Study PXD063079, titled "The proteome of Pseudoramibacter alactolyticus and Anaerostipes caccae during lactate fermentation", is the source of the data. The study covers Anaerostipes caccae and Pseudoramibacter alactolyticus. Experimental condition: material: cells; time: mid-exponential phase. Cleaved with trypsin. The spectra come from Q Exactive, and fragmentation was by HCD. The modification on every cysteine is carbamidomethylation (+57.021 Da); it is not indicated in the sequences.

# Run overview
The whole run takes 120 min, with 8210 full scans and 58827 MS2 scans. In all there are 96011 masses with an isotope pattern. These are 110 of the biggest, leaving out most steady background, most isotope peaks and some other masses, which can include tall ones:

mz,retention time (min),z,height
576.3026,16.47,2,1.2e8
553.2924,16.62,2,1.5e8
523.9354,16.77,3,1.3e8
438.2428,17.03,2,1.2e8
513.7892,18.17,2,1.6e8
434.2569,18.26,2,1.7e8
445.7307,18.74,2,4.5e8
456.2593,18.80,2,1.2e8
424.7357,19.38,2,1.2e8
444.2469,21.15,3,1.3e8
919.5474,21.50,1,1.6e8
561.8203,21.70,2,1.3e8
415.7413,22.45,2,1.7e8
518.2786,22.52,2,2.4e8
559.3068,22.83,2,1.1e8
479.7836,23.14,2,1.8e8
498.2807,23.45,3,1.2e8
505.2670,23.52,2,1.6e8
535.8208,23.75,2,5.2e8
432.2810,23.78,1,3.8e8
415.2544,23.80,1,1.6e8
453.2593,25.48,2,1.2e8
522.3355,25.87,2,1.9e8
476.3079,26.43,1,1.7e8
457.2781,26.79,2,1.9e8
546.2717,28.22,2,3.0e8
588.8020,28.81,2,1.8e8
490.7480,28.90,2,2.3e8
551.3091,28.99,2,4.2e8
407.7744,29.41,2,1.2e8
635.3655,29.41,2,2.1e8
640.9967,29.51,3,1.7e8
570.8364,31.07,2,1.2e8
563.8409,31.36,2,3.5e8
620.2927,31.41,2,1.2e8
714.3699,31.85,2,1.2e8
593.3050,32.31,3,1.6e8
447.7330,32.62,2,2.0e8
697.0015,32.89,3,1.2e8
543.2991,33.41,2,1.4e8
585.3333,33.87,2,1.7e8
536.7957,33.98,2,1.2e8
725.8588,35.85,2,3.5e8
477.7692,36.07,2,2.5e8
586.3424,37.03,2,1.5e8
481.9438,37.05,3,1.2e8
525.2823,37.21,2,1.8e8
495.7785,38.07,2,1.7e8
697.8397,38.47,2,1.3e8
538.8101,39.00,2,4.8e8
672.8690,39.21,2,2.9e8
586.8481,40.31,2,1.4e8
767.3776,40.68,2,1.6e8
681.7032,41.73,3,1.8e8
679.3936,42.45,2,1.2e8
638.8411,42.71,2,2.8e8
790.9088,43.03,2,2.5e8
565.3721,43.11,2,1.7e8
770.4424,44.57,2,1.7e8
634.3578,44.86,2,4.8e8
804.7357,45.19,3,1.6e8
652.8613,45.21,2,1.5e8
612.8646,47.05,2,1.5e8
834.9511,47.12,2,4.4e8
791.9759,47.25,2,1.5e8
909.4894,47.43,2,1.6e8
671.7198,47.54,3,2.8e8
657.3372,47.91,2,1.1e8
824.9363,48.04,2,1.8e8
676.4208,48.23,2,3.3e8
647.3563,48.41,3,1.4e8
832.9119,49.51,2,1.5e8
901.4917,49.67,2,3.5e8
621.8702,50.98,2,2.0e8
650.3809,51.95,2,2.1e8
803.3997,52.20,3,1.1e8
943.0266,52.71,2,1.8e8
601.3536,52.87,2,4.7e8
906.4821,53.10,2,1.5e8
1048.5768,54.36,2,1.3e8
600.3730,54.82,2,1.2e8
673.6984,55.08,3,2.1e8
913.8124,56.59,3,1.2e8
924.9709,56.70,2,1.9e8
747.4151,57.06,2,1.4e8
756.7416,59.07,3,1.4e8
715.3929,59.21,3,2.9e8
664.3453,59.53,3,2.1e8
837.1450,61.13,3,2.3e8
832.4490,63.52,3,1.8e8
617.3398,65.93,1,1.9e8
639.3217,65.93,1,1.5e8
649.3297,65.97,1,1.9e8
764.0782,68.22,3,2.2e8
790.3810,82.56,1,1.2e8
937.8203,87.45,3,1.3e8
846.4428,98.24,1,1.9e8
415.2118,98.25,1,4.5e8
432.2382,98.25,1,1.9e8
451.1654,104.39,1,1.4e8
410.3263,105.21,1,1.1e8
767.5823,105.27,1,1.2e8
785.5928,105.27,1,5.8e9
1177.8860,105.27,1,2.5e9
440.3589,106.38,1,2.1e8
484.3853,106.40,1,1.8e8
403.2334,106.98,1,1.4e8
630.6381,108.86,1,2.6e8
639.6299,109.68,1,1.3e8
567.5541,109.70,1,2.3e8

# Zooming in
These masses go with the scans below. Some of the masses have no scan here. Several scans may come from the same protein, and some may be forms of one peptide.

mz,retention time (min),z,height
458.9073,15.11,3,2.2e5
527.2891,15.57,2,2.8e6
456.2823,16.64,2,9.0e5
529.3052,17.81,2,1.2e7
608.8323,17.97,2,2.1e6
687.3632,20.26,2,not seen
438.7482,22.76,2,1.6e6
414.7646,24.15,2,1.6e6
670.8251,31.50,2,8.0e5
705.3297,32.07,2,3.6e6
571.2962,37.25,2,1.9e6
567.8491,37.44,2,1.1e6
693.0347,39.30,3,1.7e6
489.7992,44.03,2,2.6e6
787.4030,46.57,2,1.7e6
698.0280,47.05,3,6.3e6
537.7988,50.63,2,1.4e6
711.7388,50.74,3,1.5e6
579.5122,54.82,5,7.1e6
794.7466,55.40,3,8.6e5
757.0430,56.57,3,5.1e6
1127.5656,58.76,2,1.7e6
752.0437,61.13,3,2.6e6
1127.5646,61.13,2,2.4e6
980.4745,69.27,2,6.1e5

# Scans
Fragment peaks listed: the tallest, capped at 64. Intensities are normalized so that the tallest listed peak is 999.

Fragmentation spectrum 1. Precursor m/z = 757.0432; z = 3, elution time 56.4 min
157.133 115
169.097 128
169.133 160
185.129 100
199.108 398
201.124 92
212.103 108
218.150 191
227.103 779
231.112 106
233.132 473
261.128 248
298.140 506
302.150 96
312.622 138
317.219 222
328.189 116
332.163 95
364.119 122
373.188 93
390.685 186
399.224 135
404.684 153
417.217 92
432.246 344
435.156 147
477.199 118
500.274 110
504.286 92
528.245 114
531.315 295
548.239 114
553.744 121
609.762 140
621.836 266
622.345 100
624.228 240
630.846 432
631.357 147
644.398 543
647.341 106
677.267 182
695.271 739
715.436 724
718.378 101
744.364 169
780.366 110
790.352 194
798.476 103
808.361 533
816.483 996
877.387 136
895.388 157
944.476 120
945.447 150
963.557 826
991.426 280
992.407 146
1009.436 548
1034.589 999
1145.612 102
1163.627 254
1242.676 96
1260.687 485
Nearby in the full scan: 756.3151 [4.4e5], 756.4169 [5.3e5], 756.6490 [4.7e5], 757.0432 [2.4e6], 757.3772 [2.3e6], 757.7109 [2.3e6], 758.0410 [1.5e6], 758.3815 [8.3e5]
Proposed peptide: M[+15.9949]LSEM[+15.9949]AISNPEAFTALVDVAK (0.99)
Protein: Large ribosomal subunit protein bL20 (rplT, B0MJJ6, Anaerostipes caccae)
Ion assignments: 1034.59 = y10 | 816.48 = y8 | 963.56 = y9 | 227.10 = int. PE | 695.27 = b6 | 715.44 = y7 | 1009.44 = b9 | 644.40 = y6 | 808.36 = b7 | 298.14 = int. PEA | 1260.69 = y12 | 233.13 = a2 | 630.85 = y12^2 | 199.11 = int. PE-28 | 432.25 = y4 | 531.32 = y5 | 991.43 = b9-18 | 621.84 = y12-18^2 | 1163.63 = y11 | 261.13 = b2 | 624.23 = b5 | 317.22 = y3 | 790.35 = b7-18 | 218.15 = y2 | 677.27 = b6-18 | 744.36 = b7-64 | 895.39 = b8 | 435.16 = int. SEM[+15.9949]A | 992.41 = b9-17 | 877.39 = b8-18 | 399.22 = int. ALVD | 364.12 = int. SEM[+15.9949] | 477.20 = b4 | 328.19 = int. LVD | 157.13 = int. AI-28 | 780.37 = a7 | 212.10 = int. NP | 798.48 = y8-18 | 1145.61 = y11-18 | 185.13 = int. AI | 1242.68 = y12-18 | 332.16 = int. M[+15.9949]AI | 201.12 = y2-17

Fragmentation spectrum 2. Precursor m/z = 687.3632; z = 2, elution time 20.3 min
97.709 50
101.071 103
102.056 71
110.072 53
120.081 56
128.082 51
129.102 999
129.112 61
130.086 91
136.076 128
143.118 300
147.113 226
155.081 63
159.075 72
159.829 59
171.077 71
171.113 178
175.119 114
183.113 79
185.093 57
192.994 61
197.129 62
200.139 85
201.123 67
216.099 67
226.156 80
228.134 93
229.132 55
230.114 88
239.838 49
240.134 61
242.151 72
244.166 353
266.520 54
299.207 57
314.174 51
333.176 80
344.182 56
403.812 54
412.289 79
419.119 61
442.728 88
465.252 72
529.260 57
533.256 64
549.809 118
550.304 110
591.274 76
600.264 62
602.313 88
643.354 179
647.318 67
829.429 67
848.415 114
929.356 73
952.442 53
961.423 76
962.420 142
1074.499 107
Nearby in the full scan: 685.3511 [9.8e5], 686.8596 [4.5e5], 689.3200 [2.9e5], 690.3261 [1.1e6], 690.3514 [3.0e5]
Proposed peptide: AVKIEACEEVPK picked at isotope +1 (0.80); alternatively other (0.20)
Protein: Lysine--tRNA ligase (lysS, B0M9C2, Anaerostipes caccae), if the peptide is right
Ion assignments: 129.10 = y1-18 | 244.17 = y2 | 143.12 = a2 | 147.11 = y1 | 171.11 = b2 | 962.42 = y8 13C | 1074.50 = y9 | 130.09 = y1-17 | 226.16 = y2-18 | 412.29 = b4 | 961.42 = y8 | 102.06 = imm(E) | 419.12 = int. CEE | 299.21 = b3

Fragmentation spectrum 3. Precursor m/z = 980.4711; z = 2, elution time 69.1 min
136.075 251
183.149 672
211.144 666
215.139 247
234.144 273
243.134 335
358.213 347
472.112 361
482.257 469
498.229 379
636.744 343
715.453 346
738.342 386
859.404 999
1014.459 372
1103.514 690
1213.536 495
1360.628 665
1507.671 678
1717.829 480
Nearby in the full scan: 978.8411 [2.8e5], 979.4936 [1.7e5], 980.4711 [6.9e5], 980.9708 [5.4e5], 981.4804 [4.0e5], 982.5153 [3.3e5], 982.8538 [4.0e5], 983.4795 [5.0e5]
Proposed peptide: IEPLFEQMIDFDTFSK (0.90)
Protein: Lysine--tRNA ligase (lysS, B0M9C2, Anaerostipes caccae)
Ion assignments: 859.40 = y14^2 | 1103.51 = y9 | 1507.67 = y12 | 183.15 = int. PL-28 | 211.14 = int. PL | 1360.63 = y11 | 1213.54 = y10-18 | 1717.83 = y14 | 482.26 = y4 | 358.21 = int. PLF | 243.13 = b2 | 234.14 = y2 | 215.14 = a2

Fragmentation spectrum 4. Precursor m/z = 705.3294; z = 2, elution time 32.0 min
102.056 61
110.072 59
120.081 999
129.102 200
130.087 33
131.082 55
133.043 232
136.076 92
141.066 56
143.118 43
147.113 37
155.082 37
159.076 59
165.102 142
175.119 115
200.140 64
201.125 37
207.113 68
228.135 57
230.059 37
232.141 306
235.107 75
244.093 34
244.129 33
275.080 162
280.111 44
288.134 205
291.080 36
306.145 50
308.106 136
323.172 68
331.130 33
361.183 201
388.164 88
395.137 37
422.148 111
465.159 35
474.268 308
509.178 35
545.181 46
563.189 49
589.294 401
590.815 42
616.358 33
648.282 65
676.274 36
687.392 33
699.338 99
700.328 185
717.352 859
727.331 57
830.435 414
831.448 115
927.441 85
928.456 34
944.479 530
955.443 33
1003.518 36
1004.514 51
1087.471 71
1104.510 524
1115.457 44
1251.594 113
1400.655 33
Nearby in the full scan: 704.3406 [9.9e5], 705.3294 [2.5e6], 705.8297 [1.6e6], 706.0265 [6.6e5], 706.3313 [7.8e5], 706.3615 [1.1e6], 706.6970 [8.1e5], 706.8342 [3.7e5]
Proposed peptide: ASFCNIQDLEGR (0.99)
Protein: Lysine--tRNA ligase (lysS, B0M9C2, Anaerostipes caccae)
Ion assignments: 120.08 = imm(F) | 717.35 = y6 | 944.48 = y8 | 1104.51 = y9 | 830.44 = y7 | 589.29 = y5 | 474.27 = y4 | 232.14 = y2 | 133.04 = imm(C(cam)) | 288.13 = b3-18 | 361.18 = y3 | 700.33 = y6-17 | 275.08 = int. CN | 308.11 = int. FC | 175.12 = y1 | 422.15 = int. FCN | 699.34 = y6-18 | 388.16 = int. CNI | 235.11 = int. SF | 207.11 = int. SF-28 | 200.14 = int. NI-28 | 102.06 = imm(E) | 159.08 = b2 | 228.14 = int. NI | 141.07 = b2-18 | 131.08 = a2 | 306.15 = b3 | 563.19 = b5-17 | 280.11 = int. FC-28 | 395.14 = int. SFC | 676.27 = b6-17 | 509.18 = int. SFCN | 244.09 = int. QD

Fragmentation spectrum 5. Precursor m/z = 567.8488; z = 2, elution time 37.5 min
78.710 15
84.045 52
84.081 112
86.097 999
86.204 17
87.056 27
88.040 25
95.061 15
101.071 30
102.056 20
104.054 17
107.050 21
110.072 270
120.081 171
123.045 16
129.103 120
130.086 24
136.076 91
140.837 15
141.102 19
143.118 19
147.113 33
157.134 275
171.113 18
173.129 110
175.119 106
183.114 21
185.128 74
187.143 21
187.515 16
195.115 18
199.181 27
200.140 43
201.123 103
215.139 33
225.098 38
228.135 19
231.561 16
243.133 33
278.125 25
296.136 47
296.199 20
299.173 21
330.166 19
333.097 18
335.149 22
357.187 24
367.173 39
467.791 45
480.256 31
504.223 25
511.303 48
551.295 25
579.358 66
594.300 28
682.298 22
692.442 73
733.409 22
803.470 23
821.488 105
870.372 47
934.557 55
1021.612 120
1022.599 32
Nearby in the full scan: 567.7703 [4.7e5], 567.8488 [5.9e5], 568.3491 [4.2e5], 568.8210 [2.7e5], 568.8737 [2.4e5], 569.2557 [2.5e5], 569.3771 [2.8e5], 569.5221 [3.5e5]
Proposed peptide: ISLELYLKR (0.99)
Protein: Lysine--tRNA ligase (lysS, B0M9C2, Anaerostipes caccae)
Ion assignments: 86.10 = imm(L/I) | 1021.61 = y8 | 84.08 = imm(K-17) | 173.13 = a2 | 175.12 = y1 | 821.49 = y6 | 201.12 = b2 | 136.08 = imm(Y) | 692.44 = y5 | 579.36 = y4 | 934.56 = y7 | 84.05 = imm(E-18) | 511.30 = y8^2 | 467.79 = y7^2 | 215.14 = int. LE-28 | 243.13 = int. LE | 803.47 = y6-18 | 183.11 = b2-18 | 102.06 = imm(E) | 296.20 = b3-18 | 330.17 = int. SLE

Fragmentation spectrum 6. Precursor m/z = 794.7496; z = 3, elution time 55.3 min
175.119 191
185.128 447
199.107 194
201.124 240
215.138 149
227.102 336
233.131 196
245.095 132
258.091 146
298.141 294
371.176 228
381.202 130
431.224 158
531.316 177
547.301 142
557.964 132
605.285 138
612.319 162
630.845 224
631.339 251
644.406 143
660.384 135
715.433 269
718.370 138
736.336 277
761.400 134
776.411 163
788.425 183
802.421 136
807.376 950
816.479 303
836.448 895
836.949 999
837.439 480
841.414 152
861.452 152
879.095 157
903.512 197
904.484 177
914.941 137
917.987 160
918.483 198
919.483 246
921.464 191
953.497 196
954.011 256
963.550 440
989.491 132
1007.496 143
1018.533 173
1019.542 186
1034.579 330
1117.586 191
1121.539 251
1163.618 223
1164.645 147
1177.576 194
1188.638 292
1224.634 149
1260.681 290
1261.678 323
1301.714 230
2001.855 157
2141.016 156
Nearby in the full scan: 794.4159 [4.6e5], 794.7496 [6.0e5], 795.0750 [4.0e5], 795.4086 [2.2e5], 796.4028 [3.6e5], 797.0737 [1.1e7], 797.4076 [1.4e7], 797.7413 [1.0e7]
Proposed peptide: KM[+15.9949]LSEMAISNPEAFTALVDVAK picked at isotope +1 (0.75); alternatively KMLSEM[+15.9949]AISNPEAFTALVDVAK picked at isotope +1 (0.10)
The peaks do not settle the modification site.
Protein: Large ribosomal subunit protein bL20 (rplT, B0MJJ6, Anaerostipes caccae)
Ion assignments, assuming the first: 807.38 = b7 | 963.55 = y9 | 1034.58 = y10 | 1261.68 = y12 13C | 816.48 = y8 | 298.14 = int. PEA | 1260.68 = y12 | 736.34 = b6 | 715.43 = y7 | 1121.54 = b10 | 201.12 = y2-17 | 630.85 = y12^2 | 1163.62 = y11 | 953.50 = y18^2 | 531.32 = y5 | 1007.50 = b9 | 644.41 = y6 | 605.29 = b5 | 989.49 = b9-18

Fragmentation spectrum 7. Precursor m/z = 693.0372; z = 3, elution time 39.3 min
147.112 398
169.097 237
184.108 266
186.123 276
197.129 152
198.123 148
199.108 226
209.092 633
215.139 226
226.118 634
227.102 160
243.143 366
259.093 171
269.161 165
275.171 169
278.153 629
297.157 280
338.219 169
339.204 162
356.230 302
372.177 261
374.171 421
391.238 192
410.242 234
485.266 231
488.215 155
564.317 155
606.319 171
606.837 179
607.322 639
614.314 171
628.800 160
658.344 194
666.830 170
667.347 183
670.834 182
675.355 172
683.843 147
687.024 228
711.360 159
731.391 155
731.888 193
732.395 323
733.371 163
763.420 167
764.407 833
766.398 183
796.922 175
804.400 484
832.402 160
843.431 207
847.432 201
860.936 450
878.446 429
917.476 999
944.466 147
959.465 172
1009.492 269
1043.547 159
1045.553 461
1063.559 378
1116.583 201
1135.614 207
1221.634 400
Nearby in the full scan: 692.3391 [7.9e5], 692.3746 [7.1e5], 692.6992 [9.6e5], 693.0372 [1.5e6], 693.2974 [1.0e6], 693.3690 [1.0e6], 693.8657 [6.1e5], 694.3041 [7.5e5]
Proposed peptide: NKLEELQSAGKNPFEIMK picked at isotope +1 (0.99)
Protein: Lysine--tRNA ligase (lysS, B0M9C2, Anaerostipes caccae)
Ion assignments: 917.48 = y16^2 | 764.41 = y6 | 226.12 = b2-17 | 278.15 = y2 | 1045.55 = y9-18 | 860.94 = y15^2 | 878.45 = y7 | 374.17 = int. PFE | 1221.63 = y11 | 147.11 = y1 | 1063.56 = y9 | 243.14 = b2 | 732.40 = y13^2 13C | 356.23 = b3 | 186.12 = int. GK | 372.18 = int. LEE | 485.27 = b4 | 687.02 = prec-17^3 | 843.43 = b15^2 | 1116.58 = y10-18 | 731.89 = y13^2 | 391.24 = y3 | 667.35 = y5 | 675.36 = y12^2 | 614.31 = b5 | 259.09 = int. EE | 666.83 = y12-17^2 | 338.22 = b3-18 | 339.20 = b3-17 | 488.22 = int. NPFE

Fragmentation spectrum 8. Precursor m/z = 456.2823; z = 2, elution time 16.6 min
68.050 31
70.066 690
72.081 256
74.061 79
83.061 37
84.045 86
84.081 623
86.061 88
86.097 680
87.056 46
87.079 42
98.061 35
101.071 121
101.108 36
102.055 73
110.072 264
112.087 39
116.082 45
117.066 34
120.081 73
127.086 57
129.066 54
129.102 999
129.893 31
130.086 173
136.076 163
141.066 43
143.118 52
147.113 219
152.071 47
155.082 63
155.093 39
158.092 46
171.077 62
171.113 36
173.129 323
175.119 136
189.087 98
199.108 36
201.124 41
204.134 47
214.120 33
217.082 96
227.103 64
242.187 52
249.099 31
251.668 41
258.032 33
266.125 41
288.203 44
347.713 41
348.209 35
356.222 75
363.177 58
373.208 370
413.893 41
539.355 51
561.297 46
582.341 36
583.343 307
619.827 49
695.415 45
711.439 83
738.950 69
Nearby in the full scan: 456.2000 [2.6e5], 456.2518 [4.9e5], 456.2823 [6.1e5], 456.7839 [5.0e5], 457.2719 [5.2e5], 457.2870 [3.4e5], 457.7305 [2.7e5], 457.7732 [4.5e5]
Proposed peptide: SLKPLPEK (0.90)
Protein: Lysine--tRNA ligase (lysS, B0M9C2, Anaerostipes caccae)
Ion assignments: 129.10 = y1-18 | 70.07 = imm(P) | 86.10 = imm(L/I) | 84.08 = imm(K-17) | 373.21 = y3 | 173.13 = a2 | 583.34 = y5 | 147.11 = y1 | 130.09 = y1-17 | 84.05 = imm(E-18) | 711.44 = y6 | 356.22 = y6^2 | 102.06 = imm(E) | 539.36 = b5 | 347.71 = y6-17^2 | 201.12 = b2 | 101.11 = imm(K)

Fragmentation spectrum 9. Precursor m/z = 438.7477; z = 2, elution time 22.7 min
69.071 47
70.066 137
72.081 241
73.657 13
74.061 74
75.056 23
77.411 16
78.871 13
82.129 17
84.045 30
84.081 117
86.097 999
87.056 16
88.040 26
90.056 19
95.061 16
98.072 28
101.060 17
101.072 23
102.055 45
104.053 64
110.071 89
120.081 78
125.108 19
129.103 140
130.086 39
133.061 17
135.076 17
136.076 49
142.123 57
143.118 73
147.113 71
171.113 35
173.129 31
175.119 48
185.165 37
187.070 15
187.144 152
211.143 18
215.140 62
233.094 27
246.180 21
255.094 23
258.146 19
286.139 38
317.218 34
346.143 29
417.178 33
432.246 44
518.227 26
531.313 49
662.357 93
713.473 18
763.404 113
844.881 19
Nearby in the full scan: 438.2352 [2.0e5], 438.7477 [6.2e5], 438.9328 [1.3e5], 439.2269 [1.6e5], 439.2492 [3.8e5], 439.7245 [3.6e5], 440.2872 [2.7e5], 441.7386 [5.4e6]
Proposed peptide: ITMVDAVK (0.99)
Protein: Lysine--tRNA ligase (lysS, B0M9C2, Anaerostipes caccae)
Ion assignments: 86.10 = imm(L/I) | 72.08 = imm(V) | 187.14 = a2 | 129.10 = y1-18 | 84.08 = imm(K-17) | 763.40 = y7 | 662.36 = y6 | 74.06 = imm(T) | 143.12 = int. AV-28 | 147.11 = y1 | 104.05 = imm(M) | 215.14 = b2 | 531.31 = y5 | 432.25 = y4 | 130.09 = y1-17 | 286.14 = int. VDA | 171.11 = int. AV | 317.22 = y3 | 417.18 = int. MVDA | 346.14 = int. MVD | 233.09 = int. TM | 88.04 = imm(D) | 246.18 = y2 | 187.07 = int. DA

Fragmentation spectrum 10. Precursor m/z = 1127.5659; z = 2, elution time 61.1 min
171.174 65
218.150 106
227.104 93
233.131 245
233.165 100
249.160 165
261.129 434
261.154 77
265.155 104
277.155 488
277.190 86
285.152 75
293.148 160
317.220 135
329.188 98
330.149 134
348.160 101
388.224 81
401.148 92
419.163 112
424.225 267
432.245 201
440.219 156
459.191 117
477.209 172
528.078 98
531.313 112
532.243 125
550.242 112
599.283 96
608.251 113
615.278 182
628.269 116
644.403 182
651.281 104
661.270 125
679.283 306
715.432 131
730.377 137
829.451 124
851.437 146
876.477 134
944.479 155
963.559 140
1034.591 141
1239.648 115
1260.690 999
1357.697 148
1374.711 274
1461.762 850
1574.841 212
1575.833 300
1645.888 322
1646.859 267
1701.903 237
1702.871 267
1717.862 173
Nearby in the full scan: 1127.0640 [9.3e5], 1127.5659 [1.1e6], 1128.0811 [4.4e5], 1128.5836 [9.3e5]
Proposed peptide: M[+15.9949]LSEMAISNPEAFTALVDVAK picked at isotope +1 (0.99)
Protein: Large ribosomal subunit protein bL20 (rplT, B0MJJ6, Anaerostipes caccae)
Ion assignments: 1260.69 = y12 | 1461.76 = y14 | 261.13 = b2 | 1645.89 = y16 | 679.28 = b6 | 1575.83 = y15 13C | 1374.71 = y13 | 233.13 = a2 | 1574.84 = y15 | 432.25 = y4 | 644.40 = y6 | 477.21 = b4 | 944.48 = y18-18^2 | 1357.70 = y13-17 | 1034.59 = y10 | 963.56 = y9 | 317.22 = y3 | 330.15 = b3-18 | 715.43 = y7 | 661.27 = b6-18 | 459.19 = b4-18 | 608.25 = b5 | 531.31 = y5 | 419.16 = int. SEMA | 218.15 = y2 | 348.16 = b3 | 227.10 = int. PE

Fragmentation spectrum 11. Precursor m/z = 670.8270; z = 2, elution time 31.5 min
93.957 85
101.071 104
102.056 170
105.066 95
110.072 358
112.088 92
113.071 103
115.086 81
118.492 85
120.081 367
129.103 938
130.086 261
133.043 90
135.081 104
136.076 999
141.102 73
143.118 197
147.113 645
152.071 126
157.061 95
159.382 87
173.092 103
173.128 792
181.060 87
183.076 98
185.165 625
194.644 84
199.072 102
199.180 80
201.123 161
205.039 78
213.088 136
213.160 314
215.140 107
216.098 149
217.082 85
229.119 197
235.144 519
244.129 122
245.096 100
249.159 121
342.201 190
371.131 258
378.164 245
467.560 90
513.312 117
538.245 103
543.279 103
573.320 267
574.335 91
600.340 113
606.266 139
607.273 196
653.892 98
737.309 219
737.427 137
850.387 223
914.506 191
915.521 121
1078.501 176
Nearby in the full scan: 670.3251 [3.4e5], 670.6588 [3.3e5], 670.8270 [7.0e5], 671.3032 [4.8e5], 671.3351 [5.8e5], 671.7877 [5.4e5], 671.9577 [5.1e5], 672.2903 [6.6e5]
Proposed peptide: YVDLIMNEESK (0.90)
Protein: Lysine--tRNA ligase (lysS, B0M9C2, Anaerostipes caccae)
Ion assignments: 136.08 = imm(Y) | 129.10 = y1-18 | 147.11 = y1 | 235.14 = a2 | 130.09 = y1-17 | 378.16 = b3 | 850.39 = y7 | 737.31 = y6 | 342.20 = int. DLI | 1078.50 = y9 | 102.06 = imm(E) | 606.27 = y5

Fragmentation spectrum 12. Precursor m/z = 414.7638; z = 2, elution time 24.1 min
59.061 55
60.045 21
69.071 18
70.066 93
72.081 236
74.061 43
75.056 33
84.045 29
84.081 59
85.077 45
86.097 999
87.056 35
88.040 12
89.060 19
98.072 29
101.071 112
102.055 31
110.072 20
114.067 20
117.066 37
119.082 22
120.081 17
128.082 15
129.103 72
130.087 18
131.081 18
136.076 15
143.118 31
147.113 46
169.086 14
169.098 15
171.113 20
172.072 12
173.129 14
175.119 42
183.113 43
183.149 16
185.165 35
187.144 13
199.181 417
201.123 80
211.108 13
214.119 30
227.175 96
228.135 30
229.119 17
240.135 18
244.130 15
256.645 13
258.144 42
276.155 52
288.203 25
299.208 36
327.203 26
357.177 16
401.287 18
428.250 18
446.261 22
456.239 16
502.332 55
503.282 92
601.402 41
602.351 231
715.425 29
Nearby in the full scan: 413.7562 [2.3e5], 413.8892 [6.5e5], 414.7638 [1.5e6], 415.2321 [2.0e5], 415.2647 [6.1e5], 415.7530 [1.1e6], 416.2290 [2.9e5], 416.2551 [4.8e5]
Proposed peptide: LIVGGLEK (0.99)
Protein: Lysine--tRNA ligase (lysS, B0M9C2, Anaerostipes caccae)
Ion assignments: 86.10 = imm(L/I) | 199.18 = a2 | 72.08 = imm(V) | 602.35 = y6 | 227.18 = b2 | 503.28 = y5 | 129.10 = y1-18 | 84.08 = imm(K-17) | 276.16 = y2 | 147.11 = y1 | 258.14 = y2-18 | 102.06 = imm(E) | 143.12 = int. GL-28 | 228.14 = int. GGL | 214.12 = int. VGG | 84.05 = imm(E-18) | 327.20 = int. IVGG | 446.26 = y4 | 171.11 = int. GL | 428.25 = y4-18 | 130.09 = y1-17 | 357.18 = int. GGLE

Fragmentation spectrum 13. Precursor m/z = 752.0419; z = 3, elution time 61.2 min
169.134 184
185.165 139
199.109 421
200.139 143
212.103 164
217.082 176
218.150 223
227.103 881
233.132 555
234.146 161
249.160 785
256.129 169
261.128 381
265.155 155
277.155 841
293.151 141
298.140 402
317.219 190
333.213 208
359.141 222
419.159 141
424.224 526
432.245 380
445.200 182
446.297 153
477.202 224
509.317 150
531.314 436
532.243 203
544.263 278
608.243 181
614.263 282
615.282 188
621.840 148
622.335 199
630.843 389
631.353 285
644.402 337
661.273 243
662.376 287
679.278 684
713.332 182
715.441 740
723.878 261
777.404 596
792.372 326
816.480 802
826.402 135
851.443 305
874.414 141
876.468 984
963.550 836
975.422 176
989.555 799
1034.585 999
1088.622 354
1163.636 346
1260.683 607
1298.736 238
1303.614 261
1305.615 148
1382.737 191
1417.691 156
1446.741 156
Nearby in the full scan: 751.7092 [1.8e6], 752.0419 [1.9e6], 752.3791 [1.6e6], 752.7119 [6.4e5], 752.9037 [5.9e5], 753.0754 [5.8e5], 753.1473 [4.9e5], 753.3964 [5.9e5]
Proposed peptide: M[+15.9949]LSEMAISNPEAFTALVDVAK picked at isotope +1 (0.70); alternatively M[+15.9949]LSEMAISN[+0.9840]PEAFTALVDVAK (0.30)
A deamidated peptide is hard to tell from a heavier isotope of the unmodified one.
Protein: Large ribosomal subunit protein bL20 (rplT, B0MJJ6, Anaerostipes caccae)
Ion assignments, assuming the first: 1034.59 = y10 | 227.10 = int. PE | 963.55 = y9 | 816.48 = y8 | 715.44 = y7 | 679.28 = b6 | 1260.68 = y12 | 233.13 = a2 | 531.31 = y5 | 199.11 = int. PE-28 | 298.14 = int. PEA | 630.84 = y12^2 | 261.13 = b2 | 432.25 = y4 | 1163.64 = y11 | 644.40 = y6 | 792.37 = b7 | 661.27 = b6-18 | 477.20 = b4 | 218.15 = y2 | 622.34 = y12-17^2 | 317.22 = y3 | 615.28 = b6-64 | 608.24 = b5 | 217.08 = int. SE | 975.42 = b9-18 | 212.10 = int. NP | 621.84 = y12-18^2 | 200.14 = y2-18 | 419.16 = int. SEMA

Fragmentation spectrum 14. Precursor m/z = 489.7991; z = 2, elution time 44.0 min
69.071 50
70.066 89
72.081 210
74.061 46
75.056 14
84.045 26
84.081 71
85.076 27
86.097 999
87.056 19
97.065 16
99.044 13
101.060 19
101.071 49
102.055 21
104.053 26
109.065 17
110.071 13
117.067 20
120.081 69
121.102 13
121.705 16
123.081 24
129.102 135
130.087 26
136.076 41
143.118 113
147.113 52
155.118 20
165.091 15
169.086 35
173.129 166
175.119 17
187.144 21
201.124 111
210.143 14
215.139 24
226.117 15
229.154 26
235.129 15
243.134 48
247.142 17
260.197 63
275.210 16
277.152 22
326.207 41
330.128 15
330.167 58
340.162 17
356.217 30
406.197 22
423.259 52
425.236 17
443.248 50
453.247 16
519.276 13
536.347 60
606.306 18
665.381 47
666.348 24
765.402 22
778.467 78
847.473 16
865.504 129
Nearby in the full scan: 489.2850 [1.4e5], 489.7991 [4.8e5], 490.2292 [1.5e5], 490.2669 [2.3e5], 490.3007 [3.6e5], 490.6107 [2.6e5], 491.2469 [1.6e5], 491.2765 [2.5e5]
Compared with scan 5, the neutral mass is about 156.10 Da lighter. Shared peaks include that scan's b2. Moved by the same mass: scan 5's y4 to 423.26 (y3 here), y5 to 536.35 (y4 here), y6 to 665.38 (y5 here), y7 to 778.47 (y6 here), y8 to 865.50 (y7 here).
Proposed peptide: ISLELYLK (0.99)
Protein: Lysine--tRNA ligase (lysS, B0M9C2, Anaerostipes caccae)
Ion assignments: 86.10 = imm(L/I) | 173.13 = a2 | 129.10 = y1-18 | 865.50 = y7 | 201.12 = b2 | 778.47 = y6 | 84.08 = imm(K-17) | 260.20 = y2 | 536.35 = y4 | 330.17 = int. SLE | 423.26 = y3 | 147.11 = y1 | 443.25 = b4 | 243.13 = int. LE | 665.38 = y5 | 136.08 = imm(Y) | 356.22 = int. LEL | 84.05 = imm(E-18) | 130.09 = y1-17 | 215.14 = int. LE-28 | 406.20 = int. ELY | 277.15 = int. LY | 102.06 = imm(E) | 425.24 = b4-18

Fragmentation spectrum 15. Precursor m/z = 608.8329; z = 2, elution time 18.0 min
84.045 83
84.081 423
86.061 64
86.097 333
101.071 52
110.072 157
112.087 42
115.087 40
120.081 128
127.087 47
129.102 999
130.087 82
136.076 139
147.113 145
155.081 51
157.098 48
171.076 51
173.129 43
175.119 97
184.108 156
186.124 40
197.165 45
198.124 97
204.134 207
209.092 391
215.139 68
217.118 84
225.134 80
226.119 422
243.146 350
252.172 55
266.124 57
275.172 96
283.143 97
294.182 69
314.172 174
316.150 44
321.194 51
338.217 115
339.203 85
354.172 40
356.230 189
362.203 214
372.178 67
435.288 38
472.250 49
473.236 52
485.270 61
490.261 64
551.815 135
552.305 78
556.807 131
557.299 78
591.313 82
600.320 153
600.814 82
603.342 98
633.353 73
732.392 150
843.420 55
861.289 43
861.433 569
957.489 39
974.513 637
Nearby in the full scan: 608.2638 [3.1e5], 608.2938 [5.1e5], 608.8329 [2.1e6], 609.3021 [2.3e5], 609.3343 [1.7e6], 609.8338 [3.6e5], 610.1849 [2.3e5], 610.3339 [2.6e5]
Proposed peptide: NKLEELQSAGK (0.99)
Protein: Lysine--tRNA ligase (lysS, B0M9C2, Anaerostipes caccae)
Ion assignments: 129.10 = y1-18 | 974.51 = y9 | 861.43 = y8 | 84.08 = imm(K-17) | 226.12 = b2-17 | 243.15 = b2 | 86.10 = imm(L/I) | 362.20 = y4 | 204.13 = y2 | 356.23 = b3 | 600.32 = prec-17^2 | 732.39 = y7 | 147.11 = y1 | 551.82 = y10^2 | 338.22 = b3-18 | 603.34 = y6 | 275.17 = y3 | 339.20 = b3-17 | 84.05 = imm(E-18) | 130.09 = y1-17 | 225.13 = b2-18 | 372.18 = int. LEE | 490.26 = y5 | 485.27 = b4 | 843.42 = y8-18 | 101.07 = imm(Q) | 473.24 = y5-17 | 472.25 = y5-18 | 186.12 = y2-18 | 957.49 = y9-17

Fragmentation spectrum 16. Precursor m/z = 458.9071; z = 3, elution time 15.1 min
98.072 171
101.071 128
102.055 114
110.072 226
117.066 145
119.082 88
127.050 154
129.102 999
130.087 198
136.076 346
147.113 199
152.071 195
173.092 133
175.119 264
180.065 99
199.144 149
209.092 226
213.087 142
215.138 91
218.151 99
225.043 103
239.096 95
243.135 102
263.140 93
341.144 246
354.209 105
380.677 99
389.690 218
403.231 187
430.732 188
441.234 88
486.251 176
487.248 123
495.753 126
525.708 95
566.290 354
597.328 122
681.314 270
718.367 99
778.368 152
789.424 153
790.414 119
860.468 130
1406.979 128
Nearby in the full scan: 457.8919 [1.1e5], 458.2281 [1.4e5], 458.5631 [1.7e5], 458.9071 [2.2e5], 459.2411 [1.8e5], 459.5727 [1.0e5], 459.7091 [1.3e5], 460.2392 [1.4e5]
Proposed peptide: KKPENPDYVER (0.99)
Protein: Lysine--tRNA ligase (lysS, B0M9C2, Anaerostipes caccae)
Ion assignments: 129.10 = b2^2 | 566.29 = y4 | 136.08 = imm(Y) | 681.31 = y5 | 175.12 = y1 | 341.14 = int. PEN | 389.69 = y6^2 | 403.23 = y3 | 778.37 = y6 | 597.33 = b5 | 102.06 = imm(E)

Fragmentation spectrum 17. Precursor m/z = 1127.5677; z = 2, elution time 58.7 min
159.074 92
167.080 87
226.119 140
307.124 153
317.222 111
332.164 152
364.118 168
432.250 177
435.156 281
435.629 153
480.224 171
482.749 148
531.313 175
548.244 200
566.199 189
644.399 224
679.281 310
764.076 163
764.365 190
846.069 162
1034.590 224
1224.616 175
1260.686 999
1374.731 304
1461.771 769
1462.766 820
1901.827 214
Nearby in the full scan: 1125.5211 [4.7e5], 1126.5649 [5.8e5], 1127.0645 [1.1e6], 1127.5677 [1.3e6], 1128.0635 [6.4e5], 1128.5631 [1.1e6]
Proposed peptide: MLSEM[+15.9949]AISNPEAFTALVDVAK picked at isotope +1 (0.90); alternatively M[+15.9949]LSEMAISNPEAFTALVDVAK picked at isotope +1 (0.05)
The peaks do not settle the modification site.
Protein: Large ribosomal subunit protein bL20 (rplT, B0MJJ6, Anaerostipes caccae)
Ion assignments, assuming the first: 1260.69 = y12 | 1462.77 = y14 13C | 1461.77 = y14 | 679.28 = b6 | 1374.73 = y13 | 435.16 = int. SEM[+15.9949]A | 644.40 = y6 | 1034.59 = y10 | 432.25 = y4 | 531.31 = y5 | 364.12 = int. SEM[+15.9949] | 332.16 = b3 | 317.22 = y3

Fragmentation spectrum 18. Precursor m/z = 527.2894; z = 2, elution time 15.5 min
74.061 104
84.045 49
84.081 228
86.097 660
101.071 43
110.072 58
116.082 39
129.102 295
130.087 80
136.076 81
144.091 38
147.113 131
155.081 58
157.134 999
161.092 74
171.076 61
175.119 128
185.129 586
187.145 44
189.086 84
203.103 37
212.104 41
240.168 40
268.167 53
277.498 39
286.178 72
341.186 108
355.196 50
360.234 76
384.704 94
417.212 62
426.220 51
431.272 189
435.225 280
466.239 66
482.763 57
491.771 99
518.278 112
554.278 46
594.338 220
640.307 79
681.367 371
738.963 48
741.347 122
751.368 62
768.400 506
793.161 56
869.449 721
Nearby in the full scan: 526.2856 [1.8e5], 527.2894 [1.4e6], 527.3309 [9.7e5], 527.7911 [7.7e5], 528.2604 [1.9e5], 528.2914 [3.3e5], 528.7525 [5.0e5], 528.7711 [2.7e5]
Proposed peptide: ALTSSYAGRK (0.99)
Protein: Large ribosomal subunit protein bL20 (rplT, B0MJJ6, Anaerostipes caccae)
Ion assignments: 157.13 = a2 | 869.45 = y8 | 86.10 = imm(L/I) | 185.13 = b2 | 768.40 = y7 | 681.37 = y6 | 129.10 = y1-18 | 435.23 = y8^2 | 84.08 = imm(K-17) | 594.34 = y5 | 431.27 = y4 | 147.11 = y1 | 518.28 = prec-18^2 | 341.19 = y6^2 | 74.06 = imm(T) | 491.77 = y9^2 | 384.70 = y7^2 | 189.09 = int. TS | 136.08 = imm(Y) | 130.09 = y1-17 | 360.23 = y3 | 161.09 = int. TS-28 | 286.18 = b3 | 751.37 = b8 | 171.08 = int. TS-18 | 482.76 = y9-18^2 | 268.17 = b3-18 | 426.22 = y8-18^2 | 355.20 = b4-18

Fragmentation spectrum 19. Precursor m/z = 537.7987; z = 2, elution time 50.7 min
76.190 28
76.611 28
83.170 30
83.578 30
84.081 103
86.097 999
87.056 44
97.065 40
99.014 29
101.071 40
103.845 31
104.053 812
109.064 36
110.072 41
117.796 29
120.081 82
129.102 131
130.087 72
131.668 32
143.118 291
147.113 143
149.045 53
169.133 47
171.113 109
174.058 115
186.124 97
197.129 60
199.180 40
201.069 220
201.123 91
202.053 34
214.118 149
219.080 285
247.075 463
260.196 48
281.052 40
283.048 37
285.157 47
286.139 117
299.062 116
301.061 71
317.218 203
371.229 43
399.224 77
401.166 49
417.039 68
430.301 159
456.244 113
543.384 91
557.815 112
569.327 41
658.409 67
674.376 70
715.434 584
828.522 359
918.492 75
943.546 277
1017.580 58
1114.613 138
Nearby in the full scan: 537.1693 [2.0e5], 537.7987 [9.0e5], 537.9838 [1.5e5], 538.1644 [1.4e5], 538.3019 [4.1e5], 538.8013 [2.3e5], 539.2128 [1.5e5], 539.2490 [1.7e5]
Proposed peptide: MDIGDIIGIK (0.99)
Protein: Lysine--tRNA ligase (lysS, B0M9C2, Anaerostipes caccae)
Ion assignments: 86.10 = imm(L/I) | 104.05 = imm(M) | 715.43 = y7 | 247.08 = b2 | 828.52 = y8 | 143.12 = int. IG-28 | 219.08 = a2 | 943.55 = y9 | 317.22 = y3 | 430.30 = y4 | 147.11 = y1 | 129.10 = y1-18 | 286.14 = int. DIG | 171.11 = int. IG | 84.08 = imm(K-17) | 543.38 = y5 | 399.22 = int. IGDI | 130.09 = y1-17 | 658.41 = y6 | 401.17 = int. DIGD | 260.20 = y2

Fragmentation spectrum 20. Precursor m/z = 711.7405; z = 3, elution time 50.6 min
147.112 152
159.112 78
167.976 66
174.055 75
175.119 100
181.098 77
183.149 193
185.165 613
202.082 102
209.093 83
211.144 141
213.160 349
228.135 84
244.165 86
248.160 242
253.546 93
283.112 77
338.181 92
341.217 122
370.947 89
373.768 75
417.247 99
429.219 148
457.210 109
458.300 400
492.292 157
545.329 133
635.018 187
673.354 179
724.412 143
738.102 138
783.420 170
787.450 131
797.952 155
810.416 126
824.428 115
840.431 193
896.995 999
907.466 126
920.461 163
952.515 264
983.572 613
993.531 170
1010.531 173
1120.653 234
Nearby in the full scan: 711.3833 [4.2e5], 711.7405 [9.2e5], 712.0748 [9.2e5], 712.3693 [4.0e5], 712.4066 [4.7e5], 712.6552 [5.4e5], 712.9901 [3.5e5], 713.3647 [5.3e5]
Proposed peptide: LVQPTFVLDHPVEISPLTK (0.99)
Protein: Lysine--tRNA ligase (lysS, B0M9C2, Anaerostipes caccae)
Ion assignments: 897.00 = y16^2 | 185.17 = a2 | 983.57 = y9 | 458.30 = y4 | 213.16 = b2 | 952.52 = y17-17^2 | 248.16 = y2 | 1120.65 = y10 | 183.15 = int. PL-28 | 673.35 = int. PTFVLD | 492.29 = y9^2 | 797.95 = y14^2 | 147.11 = y1 | 724.41 = y13^2 | 211.14 = int. PL | 545.33 = y5 | 787.45 = y7 | 341.22 = b3 | 228.14 = int. VQ

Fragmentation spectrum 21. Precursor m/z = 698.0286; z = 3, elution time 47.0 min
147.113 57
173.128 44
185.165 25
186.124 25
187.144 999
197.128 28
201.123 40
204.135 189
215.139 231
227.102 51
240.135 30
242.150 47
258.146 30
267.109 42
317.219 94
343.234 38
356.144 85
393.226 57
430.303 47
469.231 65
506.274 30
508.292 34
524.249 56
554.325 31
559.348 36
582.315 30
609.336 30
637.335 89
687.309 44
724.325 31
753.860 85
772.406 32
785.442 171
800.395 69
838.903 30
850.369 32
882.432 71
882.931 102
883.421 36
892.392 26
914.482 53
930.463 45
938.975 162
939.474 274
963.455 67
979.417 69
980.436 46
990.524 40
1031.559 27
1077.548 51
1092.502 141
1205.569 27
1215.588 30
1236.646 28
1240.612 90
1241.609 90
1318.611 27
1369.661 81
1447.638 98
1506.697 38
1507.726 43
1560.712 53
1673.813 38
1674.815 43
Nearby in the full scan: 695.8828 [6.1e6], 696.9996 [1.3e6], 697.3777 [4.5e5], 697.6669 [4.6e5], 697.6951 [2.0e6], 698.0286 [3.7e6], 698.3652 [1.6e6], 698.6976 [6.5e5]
Proposed peptide: TILSGIHEYYEPEELIGK picked at isotope +1 (0.99)
Protein: Lysine--tRNA ligase (lysS, B0M9C2, Anaerostipes caccae)
Ion assignments: 187.14 = a2 | 939.47 = y16^2 13C | 215.14 = b2 | 204.14 = y2 | 785.44 = y7 | 938.98 = y16^2 | 882.93 = y15^2 13C | 317.22 = y3 | 1241.61 = y10 13C | 1240.61 = y10 | 356.14 = int. EPE | 753.86 = y12^2 | 1369.66 = y11 | 882.43 = y15^2 | 469.23 = int. PEEL | 393.23 = y7^2 | 147.11 = y1 | 914.48 = y8 | 227.10 = int. EP | 1077.55 = y9 | 430.30 = y4 | 930.46 = y16-17^2 | 173.13 = int. LS-28 | 267.11 = int. HE | 201.12 = int. LS | 1506.70 = y12 | 559.35 = y5 | 838.90 = y14^2 | 258.15 = int. LSG | 582.32 = int. PEELI | 240.14 = int. LSG-18 | 197.13 = b2-18 | 186.12 = y2-18

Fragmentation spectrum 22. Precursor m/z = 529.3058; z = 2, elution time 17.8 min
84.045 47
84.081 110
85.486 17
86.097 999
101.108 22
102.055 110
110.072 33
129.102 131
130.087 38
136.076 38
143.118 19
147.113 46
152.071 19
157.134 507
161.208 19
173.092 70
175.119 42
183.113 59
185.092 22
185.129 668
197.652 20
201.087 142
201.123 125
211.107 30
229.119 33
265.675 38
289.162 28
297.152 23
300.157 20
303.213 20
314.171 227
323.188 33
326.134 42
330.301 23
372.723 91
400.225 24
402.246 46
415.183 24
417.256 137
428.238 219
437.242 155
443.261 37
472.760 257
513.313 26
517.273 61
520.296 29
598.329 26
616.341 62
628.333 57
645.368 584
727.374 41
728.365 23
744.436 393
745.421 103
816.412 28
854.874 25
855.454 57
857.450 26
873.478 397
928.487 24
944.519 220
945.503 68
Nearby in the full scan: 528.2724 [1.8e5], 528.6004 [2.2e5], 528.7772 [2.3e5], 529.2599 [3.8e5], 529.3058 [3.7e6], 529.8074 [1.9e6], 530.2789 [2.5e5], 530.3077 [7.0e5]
Proposed peptide: LAEVDINRK (0.99)
Protein: Large ribosomal subunit protein bL20 (rplT, B0MJJ6, Anaerostipes caccae)
Ion assignments: 86.10 = imm(L/I) | 185.13 = b2 | 645.37 = y5 | 157.13 = a2 | 873.48 = y7 | 744.44 = y6 | 472.76 = y8^2 | 314.17 = b3 | 944.52 = y8 | 428.24 = y7-18^2 | 437.24 = y7^2 | 201.09 = int. AE | 417.26 = y3 | 129.10 = y1-18 | 201.12 = int. EV-28 | 102.06 = imm(E) | 84.08 = imm(K-17) | 372.72 = y6^2 | 173.09 = int. AE-28 | 628.33 = y5-17 | 84.05 = imm(E-18) | 147.11 = y1 | 130.09 = y1-17 | 265.68 = y4^2 | 323.19 = y5^2 | 229.12 = int. EV | 211.11 = int. EV-18 | 520.30 = prec-18^2 | 513.31 = y4-17 | 415.18 = int. AEVD | 400.23 = y3-17 | 101.11 = imm(K) | 303.21 = y2 | 300.16 = int. AEV

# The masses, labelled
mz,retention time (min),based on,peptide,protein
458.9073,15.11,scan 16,KKPENPDYVER,lysS
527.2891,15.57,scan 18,ALTSSYAGRK,rplT
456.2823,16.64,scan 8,SLKPLPEK,lysS
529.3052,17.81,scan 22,LAEVDINRK,rplT
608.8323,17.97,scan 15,NKLEELQSAGK,lysS
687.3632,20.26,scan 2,AVKIEACEEVPK picked at isotope +1 (uncertain),"lysS, if the peptide is right"
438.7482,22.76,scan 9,ITMVDAVK,lysS
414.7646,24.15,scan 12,LIVGGLEK,lysS
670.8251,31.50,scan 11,YVDLIMNEESK,lysS
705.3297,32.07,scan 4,ASFCNIQDLEGR,lysS
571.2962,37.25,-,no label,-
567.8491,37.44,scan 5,ISLELYLKR,lysS
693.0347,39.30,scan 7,NKLEELQSAGKNPFEIMK picked at isotope +1,lysS
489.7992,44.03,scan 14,ISLELYLK,lysS
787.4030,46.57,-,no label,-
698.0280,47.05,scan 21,TILSGIHEYYEPEELIGK picked at isotope +1,lysS
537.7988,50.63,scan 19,MDIGDIIGIK,lysS
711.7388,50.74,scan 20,LVQPTFVLDHPVEISPLTK,lysS
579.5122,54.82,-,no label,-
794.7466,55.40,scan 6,KM[+15.9949]LSEMAISNPEAFTALVDVAK picked at isotope +1 (site uncertain),rplT
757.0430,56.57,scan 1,M[+15.9949]LSEM[+15.9949]AISNPEAFTALVDVAK,rplT
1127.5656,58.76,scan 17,MLSEM[+15.9949]AISNPEAFTALVDVAK picked at isotope +1 (site uncertain),rplT
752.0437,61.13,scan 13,M[+15.9949]LSEMAISNPEAFTALVDVAK picked at isotope +1 (uncertain),rplT
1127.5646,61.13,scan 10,M[+15.9949]LSEMAISNPEAFTALVDVAK picked at isotope +1,rplT
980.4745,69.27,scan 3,IEPLFEQMIDFDTFSK,lysS

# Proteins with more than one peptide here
- Scans 1, 6, 10, 13, 17, 18 and 22: 4 peptides of Large ribosomal subunit protein bL20 (rplT, B0MJJ6, Anaerostipes caccae). These scans cover residues 42-51 and 85-114 of its 118 residues.
- Scans 3, 4, 5, 7, 8, 9, 11, 12, 14, 15, 16, 19, 20 and 21: 14 peptides of Lysine--tRNA ligase (lysS, B0M9C2, Anaerostipes caccae). These scans cover residues 17-34, 71-82, 103-112, 136-143, 158-168, 225-241, 314-321, 370-399, 520-535 and 569-586 of its 637 residues. Scan 2 may belong here too.